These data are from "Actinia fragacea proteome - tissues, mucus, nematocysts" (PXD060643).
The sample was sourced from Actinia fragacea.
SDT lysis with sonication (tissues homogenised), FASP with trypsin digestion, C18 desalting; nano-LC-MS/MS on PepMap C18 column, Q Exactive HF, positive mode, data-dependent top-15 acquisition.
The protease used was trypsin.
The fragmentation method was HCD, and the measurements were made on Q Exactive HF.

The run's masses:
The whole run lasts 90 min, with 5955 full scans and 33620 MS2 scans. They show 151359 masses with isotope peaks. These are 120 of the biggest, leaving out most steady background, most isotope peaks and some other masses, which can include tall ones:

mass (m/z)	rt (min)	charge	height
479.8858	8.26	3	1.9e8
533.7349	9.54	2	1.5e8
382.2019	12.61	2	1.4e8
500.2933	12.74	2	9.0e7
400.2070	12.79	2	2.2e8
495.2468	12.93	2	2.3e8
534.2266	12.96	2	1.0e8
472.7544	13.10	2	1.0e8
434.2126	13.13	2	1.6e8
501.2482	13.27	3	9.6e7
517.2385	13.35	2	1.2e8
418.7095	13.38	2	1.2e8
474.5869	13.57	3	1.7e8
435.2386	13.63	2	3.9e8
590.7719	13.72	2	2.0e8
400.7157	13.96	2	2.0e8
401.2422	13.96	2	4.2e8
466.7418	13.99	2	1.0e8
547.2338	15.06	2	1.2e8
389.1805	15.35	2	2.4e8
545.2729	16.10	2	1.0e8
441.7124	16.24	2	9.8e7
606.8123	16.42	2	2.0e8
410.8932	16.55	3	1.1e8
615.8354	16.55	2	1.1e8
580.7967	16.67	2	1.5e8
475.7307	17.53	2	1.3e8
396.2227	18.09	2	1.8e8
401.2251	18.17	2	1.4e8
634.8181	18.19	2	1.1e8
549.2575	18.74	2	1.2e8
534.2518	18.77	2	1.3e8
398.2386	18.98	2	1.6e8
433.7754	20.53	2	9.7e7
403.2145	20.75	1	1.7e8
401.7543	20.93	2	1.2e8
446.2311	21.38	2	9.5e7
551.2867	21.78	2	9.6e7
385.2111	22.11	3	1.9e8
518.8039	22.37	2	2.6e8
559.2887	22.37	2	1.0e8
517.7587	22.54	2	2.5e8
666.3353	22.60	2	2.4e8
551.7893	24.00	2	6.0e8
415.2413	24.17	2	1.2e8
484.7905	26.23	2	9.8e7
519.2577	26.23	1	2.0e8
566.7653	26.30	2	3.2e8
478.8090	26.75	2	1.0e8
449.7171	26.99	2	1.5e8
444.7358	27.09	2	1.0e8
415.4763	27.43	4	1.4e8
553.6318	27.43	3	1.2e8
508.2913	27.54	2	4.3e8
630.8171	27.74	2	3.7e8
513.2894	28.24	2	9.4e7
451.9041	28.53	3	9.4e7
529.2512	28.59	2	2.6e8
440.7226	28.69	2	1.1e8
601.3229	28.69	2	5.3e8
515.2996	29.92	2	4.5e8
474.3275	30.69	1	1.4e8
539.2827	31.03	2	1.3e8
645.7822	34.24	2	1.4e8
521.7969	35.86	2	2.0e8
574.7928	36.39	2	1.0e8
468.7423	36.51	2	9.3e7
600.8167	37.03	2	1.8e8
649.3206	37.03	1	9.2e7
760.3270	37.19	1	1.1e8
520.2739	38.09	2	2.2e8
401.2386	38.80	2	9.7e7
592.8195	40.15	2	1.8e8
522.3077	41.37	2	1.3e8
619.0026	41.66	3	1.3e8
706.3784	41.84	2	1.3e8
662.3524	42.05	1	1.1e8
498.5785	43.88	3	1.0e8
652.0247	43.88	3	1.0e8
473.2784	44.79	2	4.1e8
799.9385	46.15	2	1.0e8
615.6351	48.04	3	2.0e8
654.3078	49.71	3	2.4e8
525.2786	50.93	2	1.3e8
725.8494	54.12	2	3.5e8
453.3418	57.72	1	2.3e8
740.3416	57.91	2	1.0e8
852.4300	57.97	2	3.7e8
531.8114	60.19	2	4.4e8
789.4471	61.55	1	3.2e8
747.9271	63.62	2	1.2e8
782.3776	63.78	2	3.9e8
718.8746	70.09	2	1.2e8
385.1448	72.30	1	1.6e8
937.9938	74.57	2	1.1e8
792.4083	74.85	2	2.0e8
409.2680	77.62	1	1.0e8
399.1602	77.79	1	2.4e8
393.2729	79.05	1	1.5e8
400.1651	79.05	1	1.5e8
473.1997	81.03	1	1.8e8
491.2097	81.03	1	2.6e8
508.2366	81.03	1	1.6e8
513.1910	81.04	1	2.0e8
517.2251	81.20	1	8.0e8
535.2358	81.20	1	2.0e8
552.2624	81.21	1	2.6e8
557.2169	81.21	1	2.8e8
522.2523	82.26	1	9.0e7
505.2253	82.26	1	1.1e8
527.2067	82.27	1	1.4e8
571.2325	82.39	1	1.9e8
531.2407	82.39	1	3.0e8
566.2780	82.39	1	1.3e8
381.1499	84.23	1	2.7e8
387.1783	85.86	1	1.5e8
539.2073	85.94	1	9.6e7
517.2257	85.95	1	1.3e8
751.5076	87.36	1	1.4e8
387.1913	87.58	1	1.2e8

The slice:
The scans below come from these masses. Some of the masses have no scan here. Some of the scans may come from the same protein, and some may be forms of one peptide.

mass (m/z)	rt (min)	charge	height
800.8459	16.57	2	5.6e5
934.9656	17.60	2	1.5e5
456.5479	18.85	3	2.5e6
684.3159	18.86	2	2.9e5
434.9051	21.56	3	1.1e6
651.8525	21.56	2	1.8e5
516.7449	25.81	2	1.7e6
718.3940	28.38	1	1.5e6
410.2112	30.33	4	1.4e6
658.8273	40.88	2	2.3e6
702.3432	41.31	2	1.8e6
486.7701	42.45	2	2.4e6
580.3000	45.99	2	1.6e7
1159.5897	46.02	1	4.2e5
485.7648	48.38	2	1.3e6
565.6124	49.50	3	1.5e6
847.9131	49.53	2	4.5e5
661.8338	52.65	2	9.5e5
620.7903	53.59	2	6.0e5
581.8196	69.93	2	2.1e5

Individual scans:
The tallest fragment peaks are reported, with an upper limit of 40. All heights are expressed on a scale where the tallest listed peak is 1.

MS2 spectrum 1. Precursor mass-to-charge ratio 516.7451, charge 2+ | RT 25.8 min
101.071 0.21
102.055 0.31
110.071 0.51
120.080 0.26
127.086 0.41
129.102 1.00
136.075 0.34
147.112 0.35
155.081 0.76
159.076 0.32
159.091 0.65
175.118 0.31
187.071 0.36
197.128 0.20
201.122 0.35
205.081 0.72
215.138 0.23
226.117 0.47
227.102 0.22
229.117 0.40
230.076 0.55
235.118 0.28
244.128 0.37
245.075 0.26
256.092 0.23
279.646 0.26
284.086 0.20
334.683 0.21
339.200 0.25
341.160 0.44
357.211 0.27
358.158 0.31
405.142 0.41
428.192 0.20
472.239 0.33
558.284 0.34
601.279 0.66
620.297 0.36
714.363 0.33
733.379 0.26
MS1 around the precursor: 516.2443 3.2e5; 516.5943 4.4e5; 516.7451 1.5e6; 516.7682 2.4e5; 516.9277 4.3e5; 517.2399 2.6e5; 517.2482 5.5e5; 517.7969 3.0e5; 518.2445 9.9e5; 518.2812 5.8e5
Marked peaks: 102.055 (imm. E) | 187.071 (y2-H2O) | 205.081 (y2) | 226.117 (b2-H2O) | 227.102 (b2-NH3) | 244.128 (b2) | 339.200 (b3-H2O) | 357.211 (b3) | 358.158 (LDE internal) | 472.239 (b4) | 601.279 (b5) | 714.363 (b6)
Proposed sequence: DKLDEINDA
Confidence: 99%
Protein: Myosin-2 essential light chain-like (LOC116306524, A0A6P8J4P7, Actinia tenebrosa)

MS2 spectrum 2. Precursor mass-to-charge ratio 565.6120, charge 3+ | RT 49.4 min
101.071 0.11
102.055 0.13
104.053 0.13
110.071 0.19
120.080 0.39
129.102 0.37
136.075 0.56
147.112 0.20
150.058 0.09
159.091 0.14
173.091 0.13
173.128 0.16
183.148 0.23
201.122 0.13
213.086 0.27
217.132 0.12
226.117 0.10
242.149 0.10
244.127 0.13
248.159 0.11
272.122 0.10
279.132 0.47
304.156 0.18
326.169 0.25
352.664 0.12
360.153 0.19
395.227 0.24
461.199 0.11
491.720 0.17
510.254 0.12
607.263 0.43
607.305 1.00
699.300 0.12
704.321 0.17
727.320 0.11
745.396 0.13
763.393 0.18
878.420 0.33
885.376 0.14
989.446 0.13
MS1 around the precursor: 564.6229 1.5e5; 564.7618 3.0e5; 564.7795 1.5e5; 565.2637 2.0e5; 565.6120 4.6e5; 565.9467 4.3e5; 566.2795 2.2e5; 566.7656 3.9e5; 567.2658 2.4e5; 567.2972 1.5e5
Marked peaks: 102.055 (imm. E) | 120.080 (imm. F) | 129.102 (y1-H2O) | 136.075 (imm. Y) | 147.112 (y1) | 213.086 (PD internal) | 226.117 (b2-H2O) | 244.127 (b2) | 248.159 (y2) | 272.122 (DGV internal) | 304.156 (y5²⁺) | 326.169 (PID internal) | 352.664 (b6²⁺) | 360.153 (PDF internal) | 395.227 (y3) | 461.199 (EYAP internal) | 510.254 (y4) | 607.263 (b5) | 607.305 (y5) | 704.321 (b6) | 763.393 (y7) | 878.420 (y8) | 989.446 (b9)
Proposed sequence: DKEYAPIDGVPDFTK
Confidence: 99%
Protein: Aspartate aminotransferase, mitochondrial (LOC116288528, A0A6P8H6T5, Actinia tenebrosa)

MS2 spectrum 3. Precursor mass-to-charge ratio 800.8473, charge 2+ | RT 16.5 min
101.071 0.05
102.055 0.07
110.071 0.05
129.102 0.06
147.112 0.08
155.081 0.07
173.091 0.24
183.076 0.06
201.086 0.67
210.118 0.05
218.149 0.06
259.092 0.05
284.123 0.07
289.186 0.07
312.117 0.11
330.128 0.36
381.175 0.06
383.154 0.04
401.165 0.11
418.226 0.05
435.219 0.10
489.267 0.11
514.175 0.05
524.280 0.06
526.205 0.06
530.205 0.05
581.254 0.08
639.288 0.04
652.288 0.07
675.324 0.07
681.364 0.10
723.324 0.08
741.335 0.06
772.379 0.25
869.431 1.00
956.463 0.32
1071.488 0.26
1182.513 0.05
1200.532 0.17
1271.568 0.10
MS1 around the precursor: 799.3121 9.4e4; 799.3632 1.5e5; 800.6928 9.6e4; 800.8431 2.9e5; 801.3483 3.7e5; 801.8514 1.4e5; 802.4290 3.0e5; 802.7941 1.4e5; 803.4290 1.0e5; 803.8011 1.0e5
Marked peaks: 102.055 (imm. E) | 129.102 (y1-H2O) | 147.112 (y1) | 155.081 (PG internal) | 173.091 (a2) | 183.076 (b2-H2O) | 201.086 (b2) | 218.149 (y2) | 259.092 (EE internal) | 284.123 (PGE internal) | 289.186 (y3) | 312.117 (b3-H2O) | 330.128 (b3) | 381.175 (PPGE internal) | 383.154 (b4-H2O) | 401.165 (b4) | 418.226 (y4) | 435.219 (y9²⁺) | 489.267 (y5) | 530.205 (b5) | 581.254 (PPGEAE internal) | 675.324 (y7) | 772.379 (y8) | 869.431 (y9) | 956.463 (y10) | 1071.488 (y11) | 1182.513 (y12-H2O) | 1200.532 (y12) | 1271.568 (y13)
Proposed sequence: AEEAEDSPPGEAEAAK
Confidence: 99%
Protein: histone deacetylase (LOC116288839, A0A6P8HG31, Actinia tenebrosa)

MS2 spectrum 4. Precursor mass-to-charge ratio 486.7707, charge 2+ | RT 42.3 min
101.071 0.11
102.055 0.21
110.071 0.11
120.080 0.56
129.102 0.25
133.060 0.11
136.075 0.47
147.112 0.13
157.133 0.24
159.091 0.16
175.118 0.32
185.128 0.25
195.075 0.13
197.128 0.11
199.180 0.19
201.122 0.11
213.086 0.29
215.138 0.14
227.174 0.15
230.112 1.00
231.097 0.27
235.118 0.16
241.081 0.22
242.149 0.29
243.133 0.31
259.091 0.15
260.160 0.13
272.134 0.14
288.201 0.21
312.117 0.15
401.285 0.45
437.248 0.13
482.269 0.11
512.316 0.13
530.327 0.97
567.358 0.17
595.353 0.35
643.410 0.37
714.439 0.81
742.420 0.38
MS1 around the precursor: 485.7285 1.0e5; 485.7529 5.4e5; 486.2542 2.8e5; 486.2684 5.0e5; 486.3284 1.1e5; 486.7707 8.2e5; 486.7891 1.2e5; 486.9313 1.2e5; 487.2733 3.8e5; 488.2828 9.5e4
Marked peaks: 102.055 (a1) | 175.118 (y1) | 231.097 (a2) | 241.081 (b2-H2O) | 259.091 (b2) | 288.201 (y2) | 312.117 (b3-H2O) | 401.285 (y3) | 512.316 (y4-H2O) | 530.327 (y4) | 643.410 (y5)
Proposed sequence: EEALEILR
Confidence: 99%
Protein: Mitochondrial enolase superfamily member 1 (LOC116297186, A0A6P8HXY0, Actinia tenebrosa)

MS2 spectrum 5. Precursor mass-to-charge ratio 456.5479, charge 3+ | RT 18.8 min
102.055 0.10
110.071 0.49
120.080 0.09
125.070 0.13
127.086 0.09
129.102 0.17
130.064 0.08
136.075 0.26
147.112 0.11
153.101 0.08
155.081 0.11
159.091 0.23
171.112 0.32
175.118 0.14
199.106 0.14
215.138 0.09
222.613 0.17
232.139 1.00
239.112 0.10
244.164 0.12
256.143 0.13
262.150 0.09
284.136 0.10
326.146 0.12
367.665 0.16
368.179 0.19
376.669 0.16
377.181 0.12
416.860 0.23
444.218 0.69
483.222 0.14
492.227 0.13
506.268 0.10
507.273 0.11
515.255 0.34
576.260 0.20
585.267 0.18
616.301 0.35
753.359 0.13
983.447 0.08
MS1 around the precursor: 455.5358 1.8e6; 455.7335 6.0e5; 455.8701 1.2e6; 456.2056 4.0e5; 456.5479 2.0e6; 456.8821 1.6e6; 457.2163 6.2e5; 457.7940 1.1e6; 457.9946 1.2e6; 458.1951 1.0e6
Marked peaks: 102.055 (imm. E) | 110.071 (imm. H) | 159.091 (imm. W) | 171.112 (a2) | 175.118 (y1) | 199.106 (b2) | 222.613 (y4²⁺) | 232.139 (y2) | 239.112 (HT internal) | 256.143 (PW-CO internal) | 284.136 (PW internal) | 367.665 (b6-H2O²⁺) | 368.179 (y7-H2O²⁺) | 376.669 (b6²⁺) | 377.181 (y7²⁺) | 444.218 (y4) | 483.222 (y9-H2O²⁺) | 492.227 (y9²⁺) | 515.255 (y5) | 576.260 (y10-H2O²⁺) | 585.267 (y10²⁺) | 616.301 (y6) | 753.359 (y7) | 983.447 (y9)
Proposed sequence: TPWTEHTAPDGR
Confidence: 99%
Protein: Pre-mRNA-processing factor 40 homolog B-like (LOC116307888, A0A6P8JBK3, Actinia tenebrosa)

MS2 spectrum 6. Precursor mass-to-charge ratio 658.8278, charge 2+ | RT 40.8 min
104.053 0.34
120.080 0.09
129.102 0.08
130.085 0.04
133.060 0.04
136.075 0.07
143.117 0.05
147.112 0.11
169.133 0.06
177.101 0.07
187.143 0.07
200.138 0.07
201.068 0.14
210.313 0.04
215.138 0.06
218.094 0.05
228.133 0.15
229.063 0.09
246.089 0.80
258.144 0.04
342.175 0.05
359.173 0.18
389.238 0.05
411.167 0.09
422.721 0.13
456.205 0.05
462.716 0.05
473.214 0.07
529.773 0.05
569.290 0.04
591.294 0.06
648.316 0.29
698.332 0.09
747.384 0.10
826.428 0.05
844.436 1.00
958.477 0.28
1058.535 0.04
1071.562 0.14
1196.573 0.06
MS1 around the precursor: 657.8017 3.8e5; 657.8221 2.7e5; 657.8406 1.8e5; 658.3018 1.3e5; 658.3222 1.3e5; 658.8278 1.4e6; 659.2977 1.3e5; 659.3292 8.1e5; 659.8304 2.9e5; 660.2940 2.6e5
Marked peaks: 104.053 (imm. M) | 129.102 (y1-H2O) | 130.085 (y1-NH3) | 147.112 (y1) | 200.138 (NL-CO internal) | 218.094 (a2) | 228.133 (NL internal) | 229.063 (b2-NH3) | 246.089 (b2) | 258.144 (y2-H2O) | 342.175 (NLN internal) | 359.173 (b3) | 389.238 (y3) | 422.721 (y8²⁺) | 456.205 (PVGSD internal) | 473.214 (b4) | 569.290 (PVGSDL internal) | 591.294 (y5) | 648.316 (y6) | 747.384 (y7) | 826.428 (y8-H2O) | 844.436 (y8) | 958.477 (y9) | 1071.562 (y10)
Proposed sequence: MNLNPVGSDLEK
Confidence: 99%
Protein: Myosin-2 essential light chain-like (LOC116306524, A0A6P8J4P7, Actinia tenebrosa)

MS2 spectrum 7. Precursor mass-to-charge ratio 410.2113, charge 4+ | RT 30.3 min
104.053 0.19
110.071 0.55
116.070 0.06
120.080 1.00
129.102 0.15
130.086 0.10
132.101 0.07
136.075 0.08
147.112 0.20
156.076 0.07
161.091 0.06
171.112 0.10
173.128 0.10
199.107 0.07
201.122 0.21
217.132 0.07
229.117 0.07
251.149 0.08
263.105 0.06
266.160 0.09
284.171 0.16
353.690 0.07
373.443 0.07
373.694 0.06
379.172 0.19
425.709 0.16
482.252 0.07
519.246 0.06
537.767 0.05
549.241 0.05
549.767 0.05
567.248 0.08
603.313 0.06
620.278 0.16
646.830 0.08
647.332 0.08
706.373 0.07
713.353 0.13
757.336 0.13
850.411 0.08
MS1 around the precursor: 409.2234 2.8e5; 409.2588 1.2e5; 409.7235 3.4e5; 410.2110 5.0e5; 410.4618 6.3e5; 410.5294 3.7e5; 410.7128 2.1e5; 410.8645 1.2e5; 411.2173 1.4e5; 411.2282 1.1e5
Marked peaks: 110.071 (imm. H) | 120.080 (imm. F) | 129.102 (y1-H2O) | 130.086 (y1-NH3) | 147.112 (y1) | 171.112 (AV internal) | 173.128 (SL-CO internal) | 199.107 (PT internal) | 201.122 (SL internal) | 217.132 (a2) | 251.149 (LH internal) | 266.160 (y2-H2O) | 284.171 (y2) | 373.443 (y14⁴⁺) | 373.694 (y14⁴⁺ M+1) | 425.709 (y8²⁺) | 482.252 (y9²⁺) | 537.767 (y10-H2O²⁺) | 603.313 (y11²⁺) | 646.830 (y12²⁺) | 647.332 (y12²⁺ M+1) | 713.353 (y7) | 850.411 (y8)
Proposed sequence: FPTSLELHGSDAVHK
Confidence: 99%
Protein: Mitochondrial enolase superfamily member 1 (LOC116297186, A0A6P8HXY0, Actinia tenebrosa)

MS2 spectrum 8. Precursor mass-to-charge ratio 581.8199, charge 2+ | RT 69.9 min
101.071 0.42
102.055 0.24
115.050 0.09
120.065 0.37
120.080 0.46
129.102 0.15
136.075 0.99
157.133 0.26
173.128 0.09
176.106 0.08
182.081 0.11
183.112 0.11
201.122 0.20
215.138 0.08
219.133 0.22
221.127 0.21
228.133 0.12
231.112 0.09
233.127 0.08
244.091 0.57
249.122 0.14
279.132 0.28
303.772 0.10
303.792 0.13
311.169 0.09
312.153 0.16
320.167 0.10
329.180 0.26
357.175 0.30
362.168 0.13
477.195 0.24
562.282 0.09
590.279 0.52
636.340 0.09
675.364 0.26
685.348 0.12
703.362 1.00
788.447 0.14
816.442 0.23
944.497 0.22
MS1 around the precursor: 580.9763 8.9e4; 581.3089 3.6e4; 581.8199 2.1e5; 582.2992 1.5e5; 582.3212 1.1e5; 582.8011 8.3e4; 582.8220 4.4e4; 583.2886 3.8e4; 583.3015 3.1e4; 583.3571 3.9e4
Marked peaks: 101.071 (imm. Q) | 102.055 (y1-H2O) | 120.065 (y1) | 136.075 (imm. Y) | 201.122 (y2-H2O) | 219.133 (y2) | 228.133 (QV internal) | 329.180 (y3-H2O) | 362.168 (PYT internal) | 477.195 (PYTD internal) | 562.282 (a5) | 590.279 (b5) | 675.364 (a6) | 685.348 (b6-H2O) | 703.362 (b6) | 788.447 (a7) | 816.442 (b7) | 944.497 (b8)
Proposed sequence: LPYTDLIQVT
Confidence: 99%
Protein: Replication protein A 32 kDa subunit-like (LOC116303746, A0A6P8ISI1, Actinia tenebrosa)

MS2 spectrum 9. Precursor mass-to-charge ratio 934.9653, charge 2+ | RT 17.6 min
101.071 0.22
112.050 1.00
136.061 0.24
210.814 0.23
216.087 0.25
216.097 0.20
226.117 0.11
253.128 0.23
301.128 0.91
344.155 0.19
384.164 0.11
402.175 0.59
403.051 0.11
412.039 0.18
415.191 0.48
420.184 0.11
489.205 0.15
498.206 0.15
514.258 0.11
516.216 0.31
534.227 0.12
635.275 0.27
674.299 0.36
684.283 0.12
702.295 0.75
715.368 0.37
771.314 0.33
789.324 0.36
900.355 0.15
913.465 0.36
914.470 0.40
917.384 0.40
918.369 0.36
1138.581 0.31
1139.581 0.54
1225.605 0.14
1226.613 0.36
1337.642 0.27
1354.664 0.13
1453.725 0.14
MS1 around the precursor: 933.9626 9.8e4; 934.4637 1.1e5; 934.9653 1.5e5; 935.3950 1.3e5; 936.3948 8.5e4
Marked peaks: 101.071 (imm. Q) | 216.097 (b2) | 344.155 (b3) | 415.191 (b4) | 514.258 (b5) | 715.368 (y7) | 913.465 (y9) | 914.470 (y9 M+1) | 1337.642 (y13-NH3) | 1354.664 (y13) | 1453.725 (y14)
Proposed sequence: NTQAVQSPQ(+0.98)PTPNASQAK isolated at M+1
Confidence: 65%
Close rivals: NTQAVQ(+0.98)SPQPTPNASQAK isolated at M+1 25%
Protein: Pre-mRNA-processing factor 40 homolog B-like (LOC116307888, A0A6P8JBK3, Actinia tenebrosa)

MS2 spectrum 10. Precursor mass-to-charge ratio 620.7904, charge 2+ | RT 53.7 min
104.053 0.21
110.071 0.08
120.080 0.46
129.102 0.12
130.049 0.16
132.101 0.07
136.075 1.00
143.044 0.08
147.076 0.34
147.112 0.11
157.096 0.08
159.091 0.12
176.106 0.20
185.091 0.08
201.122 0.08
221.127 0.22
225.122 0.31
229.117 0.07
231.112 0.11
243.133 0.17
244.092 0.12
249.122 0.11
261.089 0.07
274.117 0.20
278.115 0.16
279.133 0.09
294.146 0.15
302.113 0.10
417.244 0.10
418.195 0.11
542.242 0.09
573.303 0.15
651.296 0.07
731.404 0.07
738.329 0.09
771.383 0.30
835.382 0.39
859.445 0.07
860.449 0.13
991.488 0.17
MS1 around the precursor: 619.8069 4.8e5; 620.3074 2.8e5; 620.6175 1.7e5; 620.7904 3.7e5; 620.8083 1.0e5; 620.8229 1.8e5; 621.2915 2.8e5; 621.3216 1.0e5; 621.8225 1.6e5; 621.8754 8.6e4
Marked peaks: 104.053 (imm. M) | 129.102 (y1-H2O) | 130.049 (b1) | 136.075 (imm. Y) | 147.112 (y1) | 157.096 (PS-CO internal) | 185.091 (PS internal) | 201.122 (SL internal) | 225.122 (b2-H2O) | 243.133 (b2) | 294.146 (y2) | 418.195 (y7²⁺) | 542.242 (PSLED internal) | 651.296 (y5) | 738.329 (y6) | 771.383 (y7-CH4SO) | 835.382 (y7)
Proposed sequence: (+42.01)-SLYPSLEDM(+15.99)K
Confidence: 99%
Protein: Syntenin-1-like (LOC116303745, A0A6P8IQJ3, Actinia tenebrosa)

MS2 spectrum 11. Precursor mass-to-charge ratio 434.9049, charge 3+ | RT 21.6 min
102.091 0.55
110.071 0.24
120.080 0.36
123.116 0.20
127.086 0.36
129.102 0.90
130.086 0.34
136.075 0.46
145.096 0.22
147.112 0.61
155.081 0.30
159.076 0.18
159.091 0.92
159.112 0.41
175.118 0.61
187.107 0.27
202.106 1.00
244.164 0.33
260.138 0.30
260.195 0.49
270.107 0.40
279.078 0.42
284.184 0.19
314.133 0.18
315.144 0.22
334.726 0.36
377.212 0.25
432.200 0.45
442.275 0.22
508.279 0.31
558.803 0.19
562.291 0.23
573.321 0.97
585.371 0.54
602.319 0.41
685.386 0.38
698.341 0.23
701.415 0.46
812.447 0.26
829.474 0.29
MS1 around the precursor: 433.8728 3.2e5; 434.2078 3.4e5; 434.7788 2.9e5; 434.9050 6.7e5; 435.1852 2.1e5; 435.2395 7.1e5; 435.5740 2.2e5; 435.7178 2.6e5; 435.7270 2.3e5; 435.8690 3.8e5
Marked peaks: 129.102 (y1-H2O) | 130.086 (y1-NH3) | 147.112 (y1) | 159.091 (imm. W) | 159.112 (a2) | 187.107 (b2) | 260.195 (y2) | 314.133 (PSE internal) | 508.279 (y8²⁺) | 558.803 (y9²⁺) | 573.321 (y5) | 602.319 (y10²⁺) | 701.415 (y6) | 812.447 (y7-NH3) | 829.474 (y7)
Proposed sequence: VSTWQKPSELK
Confidence: 99%
Protein: Pre-mRNA-processing factor 40 homolog B-like (LOC116307888, A0A6P8JBK3, Actinia tenebrosa)

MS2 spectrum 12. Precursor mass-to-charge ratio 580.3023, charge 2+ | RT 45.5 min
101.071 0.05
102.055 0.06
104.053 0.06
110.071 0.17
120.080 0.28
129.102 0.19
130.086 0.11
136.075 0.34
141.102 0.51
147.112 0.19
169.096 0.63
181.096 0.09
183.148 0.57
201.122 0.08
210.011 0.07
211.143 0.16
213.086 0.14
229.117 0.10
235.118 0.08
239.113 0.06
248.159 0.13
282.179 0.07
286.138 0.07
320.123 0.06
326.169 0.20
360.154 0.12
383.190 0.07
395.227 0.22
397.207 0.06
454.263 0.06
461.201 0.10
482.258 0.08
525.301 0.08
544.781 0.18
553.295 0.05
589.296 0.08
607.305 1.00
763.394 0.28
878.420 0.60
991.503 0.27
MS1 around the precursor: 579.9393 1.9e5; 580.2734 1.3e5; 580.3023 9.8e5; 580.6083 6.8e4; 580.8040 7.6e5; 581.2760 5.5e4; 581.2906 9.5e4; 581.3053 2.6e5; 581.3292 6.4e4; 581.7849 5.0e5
Against scan 2, the neutral mass is about 535.22 Da lighter. The peaks in common include scan 2's y1, y2, y3, y5, y7 and y8. Shifted by that mass: that scan's b6 to 169.096 (b2 here).
Marked peaks: 120.080 (imm. F) | 129.102 (y1-H2O) | 130.086 (y1-NH3) | 141.102 (a2) | 147.112 (y1) | 169.096 (b2) | 183.148 (PI-CO internal) | 201.122 (ID-CO internal) | 211.143 (PI internal) | 213.086 (PD internal) | 229.117 (ID internal) | 248.159 (y2) | 282.179 (b3) | 286.138 (IDG internal) | 326.169 (PID internal) | 360.154 (PDF internal) | 383.190 (PIDG internal) | 395.227 (y3) | 397.207 (b4) | 461.201 (PDFT internal) | 482.258 (PIDGV internal) | 525.301 (a6) | 544.781 (y10²⁺) | 553.295 (b6) | 589.296 (y5-H2O) | 607.305 (y5) | 763.394 (y7) | 878.420 (y8) | 991.503 (y9)
Proposed sequence: APIDGVPDFTK
Confidence: 99%
Protein: Aspartate aminotransferase, mitochondrial (LOC116288528, A0A6P8H6T5, Actinia tenebrosa)

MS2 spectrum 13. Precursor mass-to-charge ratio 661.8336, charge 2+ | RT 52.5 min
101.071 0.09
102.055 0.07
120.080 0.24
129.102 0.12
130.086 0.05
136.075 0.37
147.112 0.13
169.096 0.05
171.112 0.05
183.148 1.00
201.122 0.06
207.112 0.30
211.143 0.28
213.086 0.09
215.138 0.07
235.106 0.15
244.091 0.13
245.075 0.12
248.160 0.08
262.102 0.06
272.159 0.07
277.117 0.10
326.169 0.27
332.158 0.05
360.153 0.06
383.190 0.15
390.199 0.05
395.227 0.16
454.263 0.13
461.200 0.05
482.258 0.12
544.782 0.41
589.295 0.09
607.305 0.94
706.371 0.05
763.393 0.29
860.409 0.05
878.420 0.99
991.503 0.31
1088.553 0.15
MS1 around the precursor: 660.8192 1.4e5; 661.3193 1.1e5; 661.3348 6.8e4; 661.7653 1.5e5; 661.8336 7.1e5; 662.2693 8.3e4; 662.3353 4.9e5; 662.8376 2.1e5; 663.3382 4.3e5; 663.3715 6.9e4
Compared with scan 12, this peptide measures about 163.06 Da heavier. Shared peaks include that scan's y1, y2, y3, y5, y7, y8, y9 and y10²⁺. Moved by the same mass: that scan's b2 to 332.158 (b3 here).
Marked peaks: 120.080 (imm. F) | 129.102 (y1-H2O) | 130.086 (y1-NH3) | 136.075 (imm. Y) | 147.112 (y1) | 169.096 (AP internal) | 183.148 (PI-CO internal) | 207.112 (a2) | 211.143 (PI internal) | 213.086 (PD internal) | 235.106 (b2) | 248.160 (y2) | 326.169 (PID internal) | 332.158 (b3) | 360.153 (PDF internal) | 383.190 (PIDG internal) | 395.227 (y3) | 461.200 (PDFT internal) | 482.258 (PIDGV internal) | 544.782 (y10²⁺) | 589.295 (y5-H2O) | 607.305 (y5) | 706.371 (y6) | 763.393 (y7) | 860.409 (y8-H2O) | 878.420 (y8) | 991.503 (y9) | 1088.553 (y10)
Proposed sequence: YAPIDGVPDFTK
Confidence: 99%
Protein: Aspartate aminotransferase, mitochondrial (LOC116288528, A0A6P8H6T5, Actinia tenebrosa)

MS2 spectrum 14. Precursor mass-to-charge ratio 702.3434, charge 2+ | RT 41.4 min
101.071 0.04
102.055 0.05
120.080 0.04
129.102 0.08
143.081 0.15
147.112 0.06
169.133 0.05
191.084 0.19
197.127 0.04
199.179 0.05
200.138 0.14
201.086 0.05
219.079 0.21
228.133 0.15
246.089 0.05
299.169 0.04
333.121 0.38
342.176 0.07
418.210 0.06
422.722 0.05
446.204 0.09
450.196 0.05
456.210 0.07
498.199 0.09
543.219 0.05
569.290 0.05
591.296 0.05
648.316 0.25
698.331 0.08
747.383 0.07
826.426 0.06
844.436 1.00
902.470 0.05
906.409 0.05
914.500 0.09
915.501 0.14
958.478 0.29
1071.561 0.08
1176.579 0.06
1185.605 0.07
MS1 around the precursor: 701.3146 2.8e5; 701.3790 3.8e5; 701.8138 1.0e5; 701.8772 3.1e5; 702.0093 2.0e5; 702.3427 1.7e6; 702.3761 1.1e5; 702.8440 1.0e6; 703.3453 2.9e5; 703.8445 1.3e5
Compared with scan 6, the neutral mass is about 87.03 Da heavier. The peaks in common include that scan's y1, y5, y6, y7, y8, y8²⁺, y9 and y10. Shifted by that mass: scan 6's b2 to 333.121 (b3 here), b3 to 446.204 (b4 here).
Marked peaks: 102.055 (imm. E) | 129.102 (y1-H2O) | 147.112 (y1) | 169.133 (PV-CO internal) | 191.084 (a2) | 197.127 (PV internal) | 200.138 (NL-CO internal) | 219.079 (b2) | 228.133 (NL internal) | 246.089 (MN internal) | 333.121 (b3) | 342.176 (NLN internal) | 418.210 (a4) | 422.722 (y8²⁺) | 446.204 (b4) | 456.210 (PVGSD internal) | 543.219 (b5-NH3) | 569.290 (PVGSDL internal) | 591.296 (y5) | 648.316 (y6) | 747.383 (y7) | 826.426 (y8-H2O) | 844.436 (y8) | 958.478 (y9) | 1071.561 (y10) | 1185.605 (y11)
Proposed sequence: SMNLNPVGSDLEK
Confidence: 99%
Protein: Myosin-2 essential light chain-like (LOC116306524, A0A6P8J4P7, Actinia tenebrosa)

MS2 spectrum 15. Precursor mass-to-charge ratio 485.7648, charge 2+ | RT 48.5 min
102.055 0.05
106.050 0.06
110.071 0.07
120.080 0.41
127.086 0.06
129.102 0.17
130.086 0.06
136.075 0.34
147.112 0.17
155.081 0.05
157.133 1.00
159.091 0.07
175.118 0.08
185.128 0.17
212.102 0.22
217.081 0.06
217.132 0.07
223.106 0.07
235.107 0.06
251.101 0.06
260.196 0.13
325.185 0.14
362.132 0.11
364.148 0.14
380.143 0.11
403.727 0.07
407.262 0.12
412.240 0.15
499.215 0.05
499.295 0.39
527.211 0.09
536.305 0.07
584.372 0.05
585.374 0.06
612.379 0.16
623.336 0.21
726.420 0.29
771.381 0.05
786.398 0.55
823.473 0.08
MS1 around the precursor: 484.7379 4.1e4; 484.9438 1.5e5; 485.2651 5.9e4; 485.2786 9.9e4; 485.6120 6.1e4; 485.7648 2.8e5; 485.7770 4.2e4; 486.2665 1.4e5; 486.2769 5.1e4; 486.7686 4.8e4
Marked peaks: 102.055 (imm. E) | 120.080 (imm. F) | 129.102 (y1-H2O) | 130.086 (y1-NH3) | 136.075 (imm. Y) | 147.112 (y1) | 157.133 (a2) | 185.128 (b2) | 217.081 (SE internal) | 223.106 (YS-CO internal) | 251.101 (YS internal) | 260.196 (y2) | 362.132 (YSE-H2O internal) | 364.148 (SEF internal) | 380.143 (YSE internal) | 407.262 (y3) | 527.211 (YSEF internal) | 536.305 (y4) | 623.336 (y5) | 786.398 (y6)
Proposed sequence: AIYSEFLK
Confidence: 99%
Protein: Myosin-2 essential light chain-like (LOC116306524, A0A6P8J4P7, Actinia tenebrosa)

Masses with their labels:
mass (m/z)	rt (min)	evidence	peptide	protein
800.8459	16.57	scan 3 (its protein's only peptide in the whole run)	AEEAEDSPPGEAEAAK	histone deacetylase (A0A6P8HG31) (rests on one peptide)
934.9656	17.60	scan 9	NTQAVQSPQ(+0.98)PTPNASQAK isolated at M+1 (uncertain)	Pre-mRNA-processing factor 40 homolog B-like (A0A6P8JBK3)
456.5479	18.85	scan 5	TPWTEHTAPDGR	Pre-mRNA-processing factor 40 homolog B-like (A0A6P8JBK3)
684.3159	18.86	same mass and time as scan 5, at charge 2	TPWTEHTAPDGR	Pre-mRNA-processing factor 40 homolog B-like (A0A6P8JBK3)
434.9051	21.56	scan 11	VSTWQKPSELK	Pre-mRNA-processing factor 40 homolog B-like (A0A6P8JBK3)
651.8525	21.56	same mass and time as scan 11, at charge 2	VSTWQKPSELK	Pre-mRNA-processing factor 40 homolog B-like (A0A6P8JBK3)
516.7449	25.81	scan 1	DKLDEINDA	Myosin-2 essential light chain-like (A0A6P8J4P7)
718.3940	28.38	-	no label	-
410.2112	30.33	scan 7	FPTSLELHGSDAVHK	Mitochondrial enolase superfamily member 1 (A0A6P8HXY0)
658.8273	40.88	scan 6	MNLNPVGSDLEK	Myosin-2 essential light chain-like (A0A6P8J4P7)
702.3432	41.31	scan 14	SMNLNPVGSDLEK	Myosin-2 essential light chain-like (A0A6P8J4P7)
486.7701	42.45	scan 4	EEALEILR	Mitochondrial enolase superfamily member 1 (A0A6P8HXY0)
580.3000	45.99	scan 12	APIDGVPDFTK	Aspartate aminotransferase, mitochondrial (A0A6P8H6T5)
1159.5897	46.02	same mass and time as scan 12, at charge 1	APIDGVPDFTK	Aspartate aminotransferase, mitochondrial (A0A6P8H6T5)
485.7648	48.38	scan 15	AIYSEFLK	Myosin-2 essential light chain-like (A0A6P8J4P7)
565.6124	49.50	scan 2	DKEYAPIDGVPDFTK	Aspartate aminotransferase, mitochondrial (A0A6P8H6T5)
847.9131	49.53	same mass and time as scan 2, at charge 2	DKEYAPIDGVPDFTK	Aspartate aminotransferase, mitochondrial (A0A6P8H6T5)
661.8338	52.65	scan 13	YAPIDGVPDFTK	Aspartate aminotransferase, mitochondrial (A0A6P8H6T5)
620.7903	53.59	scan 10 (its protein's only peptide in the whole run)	(+42.01)-SLYPSLEDM(+15.99)K	Syntenin-1-like (A0A6P8IQJ3) (rests on one peptide)
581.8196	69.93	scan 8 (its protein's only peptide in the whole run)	LPYTDLIQVT	Replication protein A 32 kDa subunit-like (A0A6P8ISI1) (rests on one peptide)

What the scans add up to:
- Scans 1, 6, 14 and 15: 4 peptides of Myosin-2 essential light chain-like (LOC116306524, A0A6P8J4P7, Actinia tenebrosa). These scans cover residues 7-15, 38-50 and 68-75 of its 148 residues.
- Scans 2, 12 and 13: 3 peptides of Aspartate aminotransferase, mitochondrial (LOC116288528, A0A6P8H6T5, Actinia tenebrosa). These scans cover residues 89-103 of its 281 residues.
- Scans 4 and 7: 2 peptides of Mitochondrial enolase superfamily member 1 (LOC116297186, A0A6P8HXY0, Actinia tenebrosa). These scans cover residues 13-27 and 159-166 of its 444 residues.
- Scans 5, 9 and 11: 3 peptides of Pre-mRNA-processing factor 40 homolog B-like (LOC116307888, A0A6P8JBK3, Actinia tenebrosa). These scans cover residues 114-131, 164-175 and 185-195 of its 797 residues.